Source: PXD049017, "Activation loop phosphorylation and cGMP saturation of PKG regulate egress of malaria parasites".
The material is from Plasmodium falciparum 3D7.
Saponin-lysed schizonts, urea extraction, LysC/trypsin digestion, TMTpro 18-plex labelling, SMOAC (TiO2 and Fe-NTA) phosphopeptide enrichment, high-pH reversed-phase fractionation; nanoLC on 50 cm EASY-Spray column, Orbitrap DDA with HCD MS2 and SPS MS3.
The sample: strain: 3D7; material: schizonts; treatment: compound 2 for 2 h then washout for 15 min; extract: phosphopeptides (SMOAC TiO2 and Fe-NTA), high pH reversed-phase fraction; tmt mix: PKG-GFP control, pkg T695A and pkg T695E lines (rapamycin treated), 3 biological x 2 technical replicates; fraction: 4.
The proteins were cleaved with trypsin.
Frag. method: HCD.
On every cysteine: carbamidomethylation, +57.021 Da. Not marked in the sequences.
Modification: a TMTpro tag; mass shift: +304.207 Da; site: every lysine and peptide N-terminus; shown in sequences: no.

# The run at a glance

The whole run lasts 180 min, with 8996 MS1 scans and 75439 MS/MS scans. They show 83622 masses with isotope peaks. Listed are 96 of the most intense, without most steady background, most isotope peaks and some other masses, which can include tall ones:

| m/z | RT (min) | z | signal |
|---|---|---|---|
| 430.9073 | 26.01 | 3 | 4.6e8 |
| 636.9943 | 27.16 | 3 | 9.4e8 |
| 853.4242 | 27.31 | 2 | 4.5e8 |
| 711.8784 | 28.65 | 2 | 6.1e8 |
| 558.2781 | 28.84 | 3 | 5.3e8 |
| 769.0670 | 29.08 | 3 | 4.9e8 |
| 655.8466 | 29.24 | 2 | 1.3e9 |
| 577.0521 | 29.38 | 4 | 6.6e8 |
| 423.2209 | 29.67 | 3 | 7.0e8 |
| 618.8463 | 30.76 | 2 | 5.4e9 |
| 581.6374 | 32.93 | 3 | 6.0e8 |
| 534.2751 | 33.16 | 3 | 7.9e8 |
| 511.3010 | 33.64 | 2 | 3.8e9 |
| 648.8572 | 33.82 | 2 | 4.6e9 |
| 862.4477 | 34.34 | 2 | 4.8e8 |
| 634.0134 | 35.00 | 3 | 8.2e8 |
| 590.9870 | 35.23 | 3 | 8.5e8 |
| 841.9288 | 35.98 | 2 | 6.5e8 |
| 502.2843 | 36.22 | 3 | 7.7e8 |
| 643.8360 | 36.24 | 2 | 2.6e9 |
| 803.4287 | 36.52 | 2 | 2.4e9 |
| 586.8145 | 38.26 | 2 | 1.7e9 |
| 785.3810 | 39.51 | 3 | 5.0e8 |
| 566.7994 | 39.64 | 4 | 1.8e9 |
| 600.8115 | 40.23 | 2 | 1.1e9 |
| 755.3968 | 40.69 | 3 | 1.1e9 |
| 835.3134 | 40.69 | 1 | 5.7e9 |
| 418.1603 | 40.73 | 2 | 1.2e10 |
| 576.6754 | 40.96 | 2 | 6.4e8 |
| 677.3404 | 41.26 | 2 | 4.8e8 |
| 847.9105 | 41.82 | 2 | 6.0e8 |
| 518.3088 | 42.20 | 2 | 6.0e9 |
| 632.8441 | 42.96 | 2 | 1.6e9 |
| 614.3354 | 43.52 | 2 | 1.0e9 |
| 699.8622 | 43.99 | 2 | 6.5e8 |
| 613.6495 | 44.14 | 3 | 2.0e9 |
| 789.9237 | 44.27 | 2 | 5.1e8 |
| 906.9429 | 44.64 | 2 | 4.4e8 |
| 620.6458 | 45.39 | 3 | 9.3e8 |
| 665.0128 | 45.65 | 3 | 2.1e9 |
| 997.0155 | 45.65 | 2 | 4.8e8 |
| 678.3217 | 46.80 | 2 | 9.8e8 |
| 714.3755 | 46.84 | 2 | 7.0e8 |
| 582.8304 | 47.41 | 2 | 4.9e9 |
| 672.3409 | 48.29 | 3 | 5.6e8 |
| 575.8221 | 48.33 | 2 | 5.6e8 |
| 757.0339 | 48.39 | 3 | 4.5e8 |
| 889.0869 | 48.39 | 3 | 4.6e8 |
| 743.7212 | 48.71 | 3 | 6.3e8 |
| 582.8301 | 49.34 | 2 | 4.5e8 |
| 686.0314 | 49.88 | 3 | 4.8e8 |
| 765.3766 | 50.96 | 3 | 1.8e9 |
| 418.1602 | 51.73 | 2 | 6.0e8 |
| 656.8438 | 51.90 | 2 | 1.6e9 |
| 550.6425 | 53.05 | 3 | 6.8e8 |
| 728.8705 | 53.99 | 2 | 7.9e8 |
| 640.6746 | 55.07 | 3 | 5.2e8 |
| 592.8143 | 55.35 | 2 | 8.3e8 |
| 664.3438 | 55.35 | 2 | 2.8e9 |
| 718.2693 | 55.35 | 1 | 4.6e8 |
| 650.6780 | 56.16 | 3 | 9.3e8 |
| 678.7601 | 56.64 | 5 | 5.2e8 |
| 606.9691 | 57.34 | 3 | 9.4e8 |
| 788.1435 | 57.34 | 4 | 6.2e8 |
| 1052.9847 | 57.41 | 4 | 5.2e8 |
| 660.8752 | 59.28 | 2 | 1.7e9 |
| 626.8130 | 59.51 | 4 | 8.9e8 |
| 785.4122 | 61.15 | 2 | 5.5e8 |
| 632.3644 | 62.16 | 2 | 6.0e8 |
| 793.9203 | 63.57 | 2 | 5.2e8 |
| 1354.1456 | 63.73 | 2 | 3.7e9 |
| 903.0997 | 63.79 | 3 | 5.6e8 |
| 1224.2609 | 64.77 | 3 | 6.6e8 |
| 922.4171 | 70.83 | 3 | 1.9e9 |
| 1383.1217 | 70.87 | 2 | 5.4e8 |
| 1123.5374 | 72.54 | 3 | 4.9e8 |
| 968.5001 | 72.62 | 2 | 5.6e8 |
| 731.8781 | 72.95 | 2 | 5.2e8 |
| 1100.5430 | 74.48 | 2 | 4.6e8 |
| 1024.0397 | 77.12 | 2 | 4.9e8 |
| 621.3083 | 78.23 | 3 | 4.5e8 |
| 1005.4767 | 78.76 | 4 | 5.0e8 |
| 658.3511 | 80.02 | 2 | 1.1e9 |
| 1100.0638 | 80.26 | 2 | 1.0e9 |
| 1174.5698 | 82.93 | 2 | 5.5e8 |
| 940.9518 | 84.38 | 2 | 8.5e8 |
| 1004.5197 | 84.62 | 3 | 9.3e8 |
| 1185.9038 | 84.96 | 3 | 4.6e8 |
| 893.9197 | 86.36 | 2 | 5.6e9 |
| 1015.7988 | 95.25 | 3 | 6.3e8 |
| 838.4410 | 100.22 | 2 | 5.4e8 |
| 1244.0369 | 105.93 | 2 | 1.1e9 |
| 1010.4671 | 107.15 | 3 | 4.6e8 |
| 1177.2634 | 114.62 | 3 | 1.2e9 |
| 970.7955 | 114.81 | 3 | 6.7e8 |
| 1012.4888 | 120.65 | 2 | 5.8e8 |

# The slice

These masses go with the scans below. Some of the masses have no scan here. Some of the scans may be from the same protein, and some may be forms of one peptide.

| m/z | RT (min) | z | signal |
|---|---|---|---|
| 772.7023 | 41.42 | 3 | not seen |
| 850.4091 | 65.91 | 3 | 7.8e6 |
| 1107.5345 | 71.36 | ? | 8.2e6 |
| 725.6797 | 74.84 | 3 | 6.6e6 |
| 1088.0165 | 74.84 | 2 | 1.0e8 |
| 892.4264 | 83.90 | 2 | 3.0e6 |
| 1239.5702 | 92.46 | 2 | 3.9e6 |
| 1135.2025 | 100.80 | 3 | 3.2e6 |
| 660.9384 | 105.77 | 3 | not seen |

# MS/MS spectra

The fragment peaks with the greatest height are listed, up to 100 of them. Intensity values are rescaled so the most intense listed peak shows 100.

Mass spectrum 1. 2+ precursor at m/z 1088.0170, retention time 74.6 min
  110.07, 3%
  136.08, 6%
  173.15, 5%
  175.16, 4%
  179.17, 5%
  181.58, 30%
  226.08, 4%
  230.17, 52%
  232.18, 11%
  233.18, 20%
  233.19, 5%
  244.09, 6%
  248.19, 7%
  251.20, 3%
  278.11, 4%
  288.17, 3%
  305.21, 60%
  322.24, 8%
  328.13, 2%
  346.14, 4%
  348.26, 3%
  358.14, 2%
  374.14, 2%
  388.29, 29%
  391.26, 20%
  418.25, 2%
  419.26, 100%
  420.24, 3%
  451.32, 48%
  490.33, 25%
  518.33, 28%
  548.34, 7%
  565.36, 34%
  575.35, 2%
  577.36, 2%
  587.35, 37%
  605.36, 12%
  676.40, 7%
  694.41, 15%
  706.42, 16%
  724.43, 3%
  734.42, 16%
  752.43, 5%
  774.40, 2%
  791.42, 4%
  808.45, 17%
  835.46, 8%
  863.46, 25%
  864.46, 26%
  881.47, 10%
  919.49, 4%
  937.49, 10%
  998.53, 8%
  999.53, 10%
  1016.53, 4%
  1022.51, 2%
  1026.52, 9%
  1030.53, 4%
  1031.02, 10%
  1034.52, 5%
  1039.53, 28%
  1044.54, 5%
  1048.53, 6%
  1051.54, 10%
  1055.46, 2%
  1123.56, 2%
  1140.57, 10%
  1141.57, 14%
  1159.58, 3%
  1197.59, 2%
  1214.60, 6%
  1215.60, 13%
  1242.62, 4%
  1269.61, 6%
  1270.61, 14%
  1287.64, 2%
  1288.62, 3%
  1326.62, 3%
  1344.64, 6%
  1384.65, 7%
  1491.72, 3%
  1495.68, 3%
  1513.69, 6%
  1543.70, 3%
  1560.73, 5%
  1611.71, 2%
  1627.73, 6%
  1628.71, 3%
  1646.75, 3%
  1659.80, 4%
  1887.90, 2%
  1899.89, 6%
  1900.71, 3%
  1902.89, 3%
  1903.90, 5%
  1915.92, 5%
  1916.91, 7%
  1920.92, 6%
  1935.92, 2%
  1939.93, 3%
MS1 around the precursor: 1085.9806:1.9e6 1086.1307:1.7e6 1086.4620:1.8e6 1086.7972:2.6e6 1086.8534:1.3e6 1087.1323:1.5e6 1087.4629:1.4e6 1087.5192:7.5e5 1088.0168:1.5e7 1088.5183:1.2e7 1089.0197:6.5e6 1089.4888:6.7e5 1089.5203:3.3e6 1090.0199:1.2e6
Best candidate: NVS[+79.9663]FEYNENENK, confident
Source protein: Ribosome quality control complex subunit 2 (PF3D7_1202600, A0A144A0J9)
Fragment ions:
m/z 451.32: y1
m/z 565.36: y2
m/z 694.41: y3
m/z 808.45: y4
m/z 937.49: y5
m/z 1051.54: y6
m/z 1214.60: y7
m/z 419.26: b1
m/z 518.33: b2
m/z 548.34: y2-NH3
m/z 676.40: y3-H2O
m/z 791.42: y4-NH3
m/z 919.49: y5-H2O
m/z 1034.52: y6-NH3
m/z 1326.62: y8-NH3
m/z 587.35: b3-H3PO4
m/z 734.42: b4-H3PO4
m/z 863.46: b5-H3PO4
m/z 1026.52: b6-H3PO4
m/z 1140.57: b7-H3PO4
m/z 1269.61: b8-H3PO4
m/z 391.26: a1
m/z 490.33: a2
m/z 226.08: internal NE-H2O
m/z 244.09: internal NE
m/z 278.11: internal YN
m/z 358.14: internal NEN
m/z 136.08: Imm-Y
m/z 305.21: whole tag
m/z 864.46: b5-H3PO4 13C
m/z 1141.57: b7-H3PO4 13C

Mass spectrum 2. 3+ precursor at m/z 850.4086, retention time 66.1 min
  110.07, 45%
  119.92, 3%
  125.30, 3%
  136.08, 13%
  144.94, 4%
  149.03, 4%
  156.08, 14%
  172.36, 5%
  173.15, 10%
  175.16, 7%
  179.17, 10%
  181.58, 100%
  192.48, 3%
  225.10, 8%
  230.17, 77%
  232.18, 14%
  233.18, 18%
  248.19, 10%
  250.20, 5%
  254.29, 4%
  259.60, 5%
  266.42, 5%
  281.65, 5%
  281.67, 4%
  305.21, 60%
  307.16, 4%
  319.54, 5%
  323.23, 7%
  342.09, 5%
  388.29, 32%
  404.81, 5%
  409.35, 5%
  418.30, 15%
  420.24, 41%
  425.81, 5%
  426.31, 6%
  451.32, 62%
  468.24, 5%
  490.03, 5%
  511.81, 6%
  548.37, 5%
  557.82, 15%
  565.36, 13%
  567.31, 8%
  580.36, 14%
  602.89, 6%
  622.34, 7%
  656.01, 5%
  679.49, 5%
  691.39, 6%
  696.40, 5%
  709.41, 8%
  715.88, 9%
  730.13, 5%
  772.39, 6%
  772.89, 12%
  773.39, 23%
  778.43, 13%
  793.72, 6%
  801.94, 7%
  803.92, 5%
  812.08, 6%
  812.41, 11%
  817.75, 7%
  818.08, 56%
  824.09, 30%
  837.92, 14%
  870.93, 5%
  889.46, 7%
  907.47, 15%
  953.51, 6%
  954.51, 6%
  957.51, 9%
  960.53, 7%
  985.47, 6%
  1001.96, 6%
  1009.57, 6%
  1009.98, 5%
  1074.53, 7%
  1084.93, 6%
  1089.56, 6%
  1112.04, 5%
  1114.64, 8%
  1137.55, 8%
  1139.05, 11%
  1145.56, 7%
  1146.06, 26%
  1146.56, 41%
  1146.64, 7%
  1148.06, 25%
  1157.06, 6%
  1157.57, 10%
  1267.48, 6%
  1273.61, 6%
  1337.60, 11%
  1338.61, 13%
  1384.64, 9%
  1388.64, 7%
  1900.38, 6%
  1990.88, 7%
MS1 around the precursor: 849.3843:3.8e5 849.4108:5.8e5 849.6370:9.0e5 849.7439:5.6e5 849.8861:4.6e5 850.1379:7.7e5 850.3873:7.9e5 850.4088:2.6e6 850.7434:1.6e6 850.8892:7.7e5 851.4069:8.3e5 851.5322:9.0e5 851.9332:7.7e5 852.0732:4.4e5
Best candidate: DFKDEGEDES[+79.9663]EEK, confident
Source protein: Ribosome quality control complex subunit 2 (PF3D7_1202600, A0A144A0J9)
Fragment ions:
m/z 451.32: y1
m/z 580.36: y2
m/z 709.41: y3
m/z 420.24: b1
m/z 567.31: b2
m/z 1114.64: b4
m/z 557.82: b4(2+)
m/z 622.34: b5(2+)
m/z 772.89: b8(2+)
m/z 691.39: y3-H2O
m/z 778.43: y4-H3PO4
m/z 907.47: y5-H3PO4
m/z 1337.60: y9-H3PO4
m/z 817.75: prec-H3PO4(3+)
m/z 305.21: whole tag
m/z 1338.61: y9-H3PO4 13C

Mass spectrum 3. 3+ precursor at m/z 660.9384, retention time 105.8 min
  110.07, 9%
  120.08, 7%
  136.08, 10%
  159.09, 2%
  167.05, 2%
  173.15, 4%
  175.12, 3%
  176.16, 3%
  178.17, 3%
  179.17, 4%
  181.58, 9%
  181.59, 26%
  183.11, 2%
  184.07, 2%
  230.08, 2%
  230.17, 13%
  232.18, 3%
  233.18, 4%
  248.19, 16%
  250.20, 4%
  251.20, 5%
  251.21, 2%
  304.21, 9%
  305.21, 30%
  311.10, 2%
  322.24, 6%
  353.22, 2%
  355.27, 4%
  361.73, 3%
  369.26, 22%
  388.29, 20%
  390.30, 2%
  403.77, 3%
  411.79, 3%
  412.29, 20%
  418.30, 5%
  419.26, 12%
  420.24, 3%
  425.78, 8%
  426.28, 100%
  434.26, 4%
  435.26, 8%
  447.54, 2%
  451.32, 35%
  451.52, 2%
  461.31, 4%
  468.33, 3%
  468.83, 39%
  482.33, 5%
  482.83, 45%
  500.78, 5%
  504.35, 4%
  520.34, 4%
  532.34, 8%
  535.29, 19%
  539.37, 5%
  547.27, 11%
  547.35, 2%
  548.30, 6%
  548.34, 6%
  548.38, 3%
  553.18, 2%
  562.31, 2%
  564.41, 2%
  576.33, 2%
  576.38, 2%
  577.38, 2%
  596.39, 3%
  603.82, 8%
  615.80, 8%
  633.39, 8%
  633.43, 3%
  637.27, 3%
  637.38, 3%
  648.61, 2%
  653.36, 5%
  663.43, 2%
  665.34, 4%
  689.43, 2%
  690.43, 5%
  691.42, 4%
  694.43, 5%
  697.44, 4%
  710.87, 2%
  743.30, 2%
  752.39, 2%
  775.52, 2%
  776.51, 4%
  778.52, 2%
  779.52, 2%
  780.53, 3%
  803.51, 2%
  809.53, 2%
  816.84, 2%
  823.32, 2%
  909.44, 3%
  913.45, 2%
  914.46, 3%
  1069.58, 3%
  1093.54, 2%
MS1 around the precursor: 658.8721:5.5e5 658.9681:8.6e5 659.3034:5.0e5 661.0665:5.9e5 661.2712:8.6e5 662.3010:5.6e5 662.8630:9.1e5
Best candidate: none found

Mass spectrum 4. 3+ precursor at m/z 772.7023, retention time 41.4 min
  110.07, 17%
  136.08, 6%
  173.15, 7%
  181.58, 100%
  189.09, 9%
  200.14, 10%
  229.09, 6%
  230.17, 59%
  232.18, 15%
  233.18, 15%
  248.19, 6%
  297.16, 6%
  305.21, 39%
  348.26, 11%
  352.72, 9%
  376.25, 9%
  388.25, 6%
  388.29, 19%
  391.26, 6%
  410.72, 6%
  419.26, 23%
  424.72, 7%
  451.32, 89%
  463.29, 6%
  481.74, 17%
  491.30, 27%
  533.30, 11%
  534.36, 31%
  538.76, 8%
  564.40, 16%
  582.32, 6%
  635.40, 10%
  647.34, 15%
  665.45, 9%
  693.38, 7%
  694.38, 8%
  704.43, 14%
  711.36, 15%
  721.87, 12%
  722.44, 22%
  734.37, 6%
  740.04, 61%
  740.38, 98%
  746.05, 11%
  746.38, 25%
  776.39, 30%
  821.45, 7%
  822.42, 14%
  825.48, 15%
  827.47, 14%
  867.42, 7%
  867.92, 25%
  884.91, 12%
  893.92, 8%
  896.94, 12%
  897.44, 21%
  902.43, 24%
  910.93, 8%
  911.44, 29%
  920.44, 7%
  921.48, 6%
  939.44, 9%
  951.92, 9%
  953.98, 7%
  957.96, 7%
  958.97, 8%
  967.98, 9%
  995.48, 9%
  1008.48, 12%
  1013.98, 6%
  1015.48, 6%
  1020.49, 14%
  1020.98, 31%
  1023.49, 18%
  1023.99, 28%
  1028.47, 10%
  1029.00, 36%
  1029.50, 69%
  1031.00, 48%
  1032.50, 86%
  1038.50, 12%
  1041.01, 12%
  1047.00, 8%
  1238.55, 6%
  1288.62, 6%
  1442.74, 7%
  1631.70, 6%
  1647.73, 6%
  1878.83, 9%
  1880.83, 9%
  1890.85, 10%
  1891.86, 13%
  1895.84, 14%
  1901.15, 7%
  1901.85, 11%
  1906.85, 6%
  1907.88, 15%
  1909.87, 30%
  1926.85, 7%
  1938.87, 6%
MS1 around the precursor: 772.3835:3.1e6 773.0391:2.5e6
Best candidate: NNNEYS[+79.9663]NDRCTLK, confident
Source protein: RFTS domain-containing protein (PF3D7_1448500, Q8IKY8)
Fragment ions:
m/z 451.32: y1
m/z 564.40: y2
m/z 665.45: y3
m/z 825.48: y4
m/z 491.30: y5(2+)
m/z 419.26: b1
m/z 533.30: b2
m/z 647.34: b3
m/z 776.39: b4
m/z 939.44: b5
m/z 1442.74: y9-H3PO4
m/z 721.87: y9-H3PO4(2+)
m/z 1880.83: y12-NH3
m/z 1008.48: b6-H3PO4
m/z 391.26: a1
m/z 740.04: prec-H3PO4(3+)
m/z 136.08: Imm-Y
m/z 305.21: whole tag
m/z 740.38: prec-H3PO4(3+) 13C

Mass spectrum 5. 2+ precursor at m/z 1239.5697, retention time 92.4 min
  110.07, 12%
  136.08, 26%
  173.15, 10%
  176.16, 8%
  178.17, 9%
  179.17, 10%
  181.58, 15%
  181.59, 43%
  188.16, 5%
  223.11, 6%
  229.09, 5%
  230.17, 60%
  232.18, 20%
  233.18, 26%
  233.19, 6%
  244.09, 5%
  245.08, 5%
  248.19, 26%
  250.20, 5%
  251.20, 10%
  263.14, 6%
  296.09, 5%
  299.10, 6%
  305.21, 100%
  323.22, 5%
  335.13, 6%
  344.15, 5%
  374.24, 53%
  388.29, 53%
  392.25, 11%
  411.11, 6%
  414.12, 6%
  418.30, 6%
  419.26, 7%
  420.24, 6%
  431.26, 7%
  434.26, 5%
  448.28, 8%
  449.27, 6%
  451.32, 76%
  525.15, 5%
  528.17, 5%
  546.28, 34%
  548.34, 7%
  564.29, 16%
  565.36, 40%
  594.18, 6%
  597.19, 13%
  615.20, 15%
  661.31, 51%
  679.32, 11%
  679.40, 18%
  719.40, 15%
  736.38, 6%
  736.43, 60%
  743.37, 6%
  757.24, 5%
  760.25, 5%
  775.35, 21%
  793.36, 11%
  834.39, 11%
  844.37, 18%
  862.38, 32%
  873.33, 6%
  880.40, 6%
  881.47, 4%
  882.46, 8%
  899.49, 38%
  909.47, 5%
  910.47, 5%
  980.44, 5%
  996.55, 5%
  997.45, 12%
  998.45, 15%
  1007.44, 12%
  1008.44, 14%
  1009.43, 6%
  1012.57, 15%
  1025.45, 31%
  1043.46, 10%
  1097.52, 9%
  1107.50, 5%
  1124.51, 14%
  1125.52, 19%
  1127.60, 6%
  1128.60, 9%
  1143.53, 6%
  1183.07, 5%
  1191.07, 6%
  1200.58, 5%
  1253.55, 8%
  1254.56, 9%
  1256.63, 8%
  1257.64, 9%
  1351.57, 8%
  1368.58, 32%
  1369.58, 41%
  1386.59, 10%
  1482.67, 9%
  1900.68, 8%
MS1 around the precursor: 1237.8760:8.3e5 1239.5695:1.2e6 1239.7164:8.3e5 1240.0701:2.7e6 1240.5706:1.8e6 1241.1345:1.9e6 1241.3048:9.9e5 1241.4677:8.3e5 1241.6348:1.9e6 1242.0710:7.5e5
Best candidate: SGDDNS[+79.9663]YVEDIYGNNK, leaning or S[+79.9663]GDDNSYVEDIYGNNK, doubtful
Source protein: Ribosome quality control complex subunit 2 (PF3D7_1202600, A0A144A0J9)
Fragment ions for the leading candidate:
m/z 451.32: y1
m/z 565.36: y2
m/z 679.40: y3
m/z 736.43: y4
m/z 899.49: y5
m/z 1012.57: y6
m/z 1127.60: y7
m/z 1256.63: y8
m/z 392.25: b1
m/z 449.27: b2
m/z 564.29: b3
m/z 679.32: b4
m/z 793.36: b5
m/z 548.34: y2-NH3
m/z 719.40: y4-NH3
m/z 882.46: y5-NH3
m/z 834.39: y11-H2O(2+)
m/z 431.26: b2-H2O
m/z 546.28: b3-H2O
m/z 661.31: b4-H2O
m/z 775.35: b5-H2O
m/z 862.38: b6-H3PO4
m/z 1025.45: b7-H3PO4
m/z 1124.51: b8-H3PO4
m/z 1253.55: b9-H3PO4
m/z 1368.58: b10-H3PO4
m/z 229.09: internal NN
m/z 245.08: internal ED
m/z 263.14: internal YV
m/z 335.13: internal YGN
m/z 344.15: internal VED
m/z 136.08: Imm-Y
m/z 305.21: whole tag
m/z 1125.52: b8-H3PO4 13C
m/z 1254.56: b9-H3PO4 13C
m/z 1257.64: y8 13C
m/z 1369.58: b10-H3PO4 13C

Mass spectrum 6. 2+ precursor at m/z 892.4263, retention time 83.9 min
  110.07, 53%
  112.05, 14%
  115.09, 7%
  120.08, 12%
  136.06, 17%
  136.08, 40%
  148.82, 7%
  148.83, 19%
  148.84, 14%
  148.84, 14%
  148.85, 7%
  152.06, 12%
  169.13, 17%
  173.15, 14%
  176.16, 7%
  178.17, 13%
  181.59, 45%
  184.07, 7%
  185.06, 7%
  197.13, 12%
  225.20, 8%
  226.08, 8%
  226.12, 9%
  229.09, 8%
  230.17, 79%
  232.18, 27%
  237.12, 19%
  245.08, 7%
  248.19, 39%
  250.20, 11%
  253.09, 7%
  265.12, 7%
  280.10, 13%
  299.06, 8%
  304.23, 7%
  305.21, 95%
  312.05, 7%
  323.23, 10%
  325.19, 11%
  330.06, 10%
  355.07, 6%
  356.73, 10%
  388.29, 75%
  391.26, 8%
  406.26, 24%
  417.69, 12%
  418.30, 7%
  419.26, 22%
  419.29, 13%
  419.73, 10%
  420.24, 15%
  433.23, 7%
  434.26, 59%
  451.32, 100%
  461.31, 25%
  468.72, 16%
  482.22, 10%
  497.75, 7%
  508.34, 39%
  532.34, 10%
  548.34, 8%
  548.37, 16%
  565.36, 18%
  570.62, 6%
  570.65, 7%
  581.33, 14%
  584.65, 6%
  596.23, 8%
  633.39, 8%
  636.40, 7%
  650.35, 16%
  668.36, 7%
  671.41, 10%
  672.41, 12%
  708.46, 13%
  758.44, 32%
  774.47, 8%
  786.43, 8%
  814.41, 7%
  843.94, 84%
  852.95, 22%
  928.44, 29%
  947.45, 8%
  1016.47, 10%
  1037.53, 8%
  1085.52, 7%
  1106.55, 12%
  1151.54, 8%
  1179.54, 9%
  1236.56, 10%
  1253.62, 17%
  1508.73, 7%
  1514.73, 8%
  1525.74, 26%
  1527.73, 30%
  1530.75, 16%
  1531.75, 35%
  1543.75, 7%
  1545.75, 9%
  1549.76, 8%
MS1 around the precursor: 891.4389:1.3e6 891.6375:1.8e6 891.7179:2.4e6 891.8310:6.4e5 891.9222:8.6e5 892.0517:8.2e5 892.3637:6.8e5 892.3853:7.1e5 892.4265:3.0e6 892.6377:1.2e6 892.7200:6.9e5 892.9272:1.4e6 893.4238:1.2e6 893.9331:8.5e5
Best candidate: EFS[+79.9663]YDSYGK, fairly confident or EFSY[+79.9663]DSYGK, doubtful
Source protein: ATPase AAA-type core domain-containing protein (PF3D7_1462900, Q8IKK6)
Fragment ions for the leading candidate:
m/z 451.32: y1
m/z 508.34: y2
m/z 671.41: y3
m/z 758.44: y4
m/z 434.26: b1
m/z 581.33: b2
m/z 650.35: b3-H3PO4
m/z 928.44: b5-H3PO4
m/z 406.26: a1
m/z 120.08: Imm-F
m/z 136.08: Imm-Y
m/z 305.21: whole tag

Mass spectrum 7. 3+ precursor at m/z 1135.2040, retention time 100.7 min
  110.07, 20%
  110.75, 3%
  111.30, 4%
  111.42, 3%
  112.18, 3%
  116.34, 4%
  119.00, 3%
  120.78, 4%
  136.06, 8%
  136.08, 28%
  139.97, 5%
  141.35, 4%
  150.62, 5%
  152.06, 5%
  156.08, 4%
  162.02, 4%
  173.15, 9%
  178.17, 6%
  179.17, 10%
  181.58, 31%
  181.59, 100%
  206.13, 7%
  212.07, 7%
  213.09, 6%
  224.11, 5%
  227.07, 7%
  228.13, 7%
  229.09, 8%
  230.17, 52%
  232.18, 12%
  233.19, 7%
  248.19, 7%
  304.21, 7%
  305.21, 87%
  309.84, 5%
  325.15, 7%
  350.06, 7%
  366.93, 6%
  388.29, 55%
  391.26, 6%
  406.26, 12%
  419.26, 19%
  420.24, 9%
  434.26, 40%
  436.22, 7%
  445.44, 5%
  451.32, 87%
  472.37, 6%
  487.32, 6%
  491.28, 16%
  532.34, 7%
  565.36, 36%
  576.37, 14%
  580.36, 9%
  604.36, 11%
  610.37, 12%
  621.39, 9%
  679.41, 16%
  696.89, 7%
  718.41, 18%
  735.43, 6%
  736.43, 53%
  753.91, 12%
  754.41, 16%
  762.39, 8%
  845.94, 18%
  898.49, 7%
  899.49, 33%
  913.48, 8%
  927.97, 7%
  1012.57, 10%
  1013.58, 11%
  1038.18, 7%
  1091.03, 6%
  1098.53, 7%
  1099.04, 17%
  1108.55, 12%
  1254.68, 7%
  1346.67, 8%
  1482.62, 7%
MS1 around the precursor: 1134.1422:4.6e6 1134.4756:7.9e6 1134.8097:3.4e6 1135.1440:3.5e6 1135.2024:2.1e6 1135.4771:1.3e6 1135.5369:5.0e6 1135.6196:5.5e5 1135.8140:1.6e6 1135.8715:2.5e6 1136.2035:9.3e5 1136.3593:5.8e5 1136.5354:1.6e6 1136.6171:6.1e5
Best candidate: EGLNKS[+79.9663]GDDNS[+79.9663]YVEDIYGNNK, leaning or EGLNKS[+79.9663]GDDNSY[+79.9663]VEDIYGNNK, doubtful
Source protein: Ribosome quality control complex subunit 2 (PF3D7_1202600, A0A144A0J9)
Fragment ions for the leading candidate:
m/z 451.32: y1
m/z 565.36: y2
m/z 679.41: y3
m/z 736.43: y4
m/z 899.49: y5
m/z 1012.57: y6
m/z 434.26: b1
m/z 491.28: b2
m/z 604.36: b3
m/z 718.41: b4
m/z 610.37: b6-H3PO4(2+)
m/z 753.91: b9-H3PO4(2+)
m/z 406.26: a1
m/z 576.37: a3
m/z 136.08: Imm-Y
m/z 305.21: whole tag
m/z 754.41: b9-H3PO4(2+) 13C
m/z 1013.58: y6 13C

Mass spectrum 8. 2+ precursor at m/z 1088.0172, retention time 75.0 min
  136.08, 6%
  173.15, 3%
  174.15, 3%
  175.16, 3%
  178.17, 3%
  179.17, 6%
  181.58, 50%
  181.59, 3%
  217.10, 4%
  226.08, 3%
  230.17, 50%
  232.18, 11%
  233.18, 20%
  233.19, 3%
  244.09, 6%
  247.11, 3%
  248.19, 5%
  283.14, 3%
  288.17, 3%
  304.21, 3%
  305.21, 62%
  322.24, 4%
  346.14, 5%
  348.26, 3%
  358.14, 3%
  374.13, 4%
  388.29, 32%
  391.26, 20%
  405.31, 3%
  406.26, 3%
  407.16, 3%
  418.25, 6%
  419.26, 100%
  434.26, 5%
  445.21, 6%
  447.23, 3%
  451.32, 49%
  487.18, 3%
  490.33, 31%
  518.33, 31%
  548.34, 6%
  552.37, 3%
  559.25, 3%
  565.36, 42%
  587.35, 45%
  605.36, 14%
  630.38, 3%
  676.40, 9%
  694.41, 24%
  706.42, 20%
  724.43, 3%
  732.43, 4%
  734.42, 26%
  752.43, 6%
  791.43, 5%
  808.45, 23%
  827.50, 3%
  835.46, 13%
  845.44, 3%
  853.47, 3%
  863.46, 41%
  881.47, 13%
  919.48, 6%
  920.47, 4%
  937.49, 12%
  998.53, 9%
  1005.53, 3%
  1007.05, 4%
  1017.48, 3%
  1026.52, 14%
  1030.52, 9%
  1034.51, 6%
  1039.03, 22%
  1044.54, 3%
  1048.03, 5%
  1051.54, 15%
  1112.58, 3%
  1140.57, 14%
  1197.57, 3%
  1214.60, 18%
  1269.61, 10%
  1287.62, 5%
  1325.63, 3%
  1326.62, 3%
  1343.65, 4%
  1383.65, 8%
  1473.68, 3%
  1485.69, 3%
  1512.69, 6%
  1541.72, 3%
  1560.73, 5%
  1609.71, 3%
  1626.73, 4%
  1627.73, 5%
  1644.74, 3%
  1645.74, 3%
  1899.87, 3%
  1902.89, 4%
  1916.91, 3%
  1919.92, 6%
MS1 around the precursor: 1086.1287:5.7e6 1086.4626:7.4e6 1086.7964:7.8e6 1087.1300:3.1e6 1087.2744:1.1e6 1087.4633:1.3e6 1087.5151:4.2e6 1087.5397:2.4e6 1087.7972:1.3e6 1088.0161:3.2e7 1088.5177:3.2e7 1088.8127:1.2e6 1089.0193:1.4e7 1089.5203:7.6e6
Same precursor as scan 1 and at about the same time. Recurring here: that scan's b2, y1, y2, y3, y4, y5, y6 and y7.
Best candidate: NVS[+79.9663]FEYNENENK, confident
Source protein: Ribosome quality control complex subunit 2 (PF3D7_1202600, A0A144A0J9)
Fragment ions:
m/z 451.32: y1
m/z 565.36: y2
m/z 694.41: y3
m/z 808.45: y4
m/z 937.49: y5
m/z 1051.54: y6
m/z 1214.60: y7
m/z 1343.65: y8
m/z 419.26: b1
m/z 518.33: b2
m/z 548.34: y2-NH3
m/z 676.40: y3-H2O
m/z 791.43: y4-NH3
m/z 919.48: y5-H2O
m/z 920.47: y5-NH3
m/z 1034.51: y6-NH3
m/z 1197.57: y7-NH3
m/z 1325.63: y8-H2O
m/z 1326.62: y8-NH3
m/z 1473.68: y9-NH3
m/z 587.35: b3-H3PO4
m/z 734.42: b4-H3PO4
m/z 863.46: b5-H3PO4
m/z 1026.52: b6-H3PO4
m/z 1140.57: b7-H3PO4
m/z 1269.61: b8-H3PO4
m/z 1383.65: b9-H3PO4
m/z 1512.69: b10-H3PO4
m/z 1626.73: b11-H3PO4
m/z 391.26: a1
m/z 490.33: a2
m/z 1039.03: prec-H3PO4(2+)
m/z 226.08: internal NE-H2O
m/z 244.09: internal NE
m/z 358.14: internal NEN
m/z 407.16: internal EYN
m/z 487.18: internal NENE
m/z 136.08: Imm-Y
m/z 305.21: whole tag
m/z 1627.73: b11-H3PO4 13C

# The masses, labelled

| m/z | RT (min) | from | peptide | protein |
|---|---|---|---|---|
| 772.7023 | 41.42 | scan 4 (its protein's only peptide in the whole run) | NNNEYS[+79.9663]NDRCTLK | RFTS domain-containing protein (Q8IKY8) (rests on one peptide) |
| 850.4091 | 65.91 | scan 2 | DFKDEGEDES[+79.9663]EEK | Ribosome quality control complex subunit 2 (A0A144A0J9) |
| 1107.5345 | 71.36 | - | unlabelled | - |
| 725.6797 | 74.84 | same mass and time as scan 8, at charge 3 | NVS[+79.9663]FEYNENENK | Ribosome quality control complex subunit 2 (A0A144A0J9) |
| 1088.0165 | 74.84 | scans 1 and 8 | NVS[+79.9663]FEYNENENK | Ribosome quality control complex subunit 2 (A0A144A0J9) |
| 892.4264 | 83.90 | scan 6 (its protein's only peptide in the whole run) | EFS[+79.9663]YDSYGK (site uncertain) | ATPase AAA-type core domain-containing protein (Q8IKK6) (rests on one peptide) |
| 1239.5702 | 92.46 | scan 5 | SGDDNS[+79.9663]YVEDIYGNNK (site uncertain) | Ribosome quality control complex subunit 2 (A0A144A0J9) |
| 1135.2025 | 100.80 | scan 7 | EGLNKS[+79.9663]GDDNS[+79.9663]YVEDIYGNNK (site uncertain) | Ribosome quality control complex subunit 2 (A0A144A0J9) |
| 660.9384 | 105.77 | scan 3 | unlabelled | - |

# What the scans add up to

- Scans 1, 2, 5, 7 and 8: 4 peptides of Ribosome quality control complex subunit 2 (PF3D7_1202600, A0A144A0J9). These scans cover residues 1827-1839, 1884-1904 and 1919-1930 of its 2180 residues.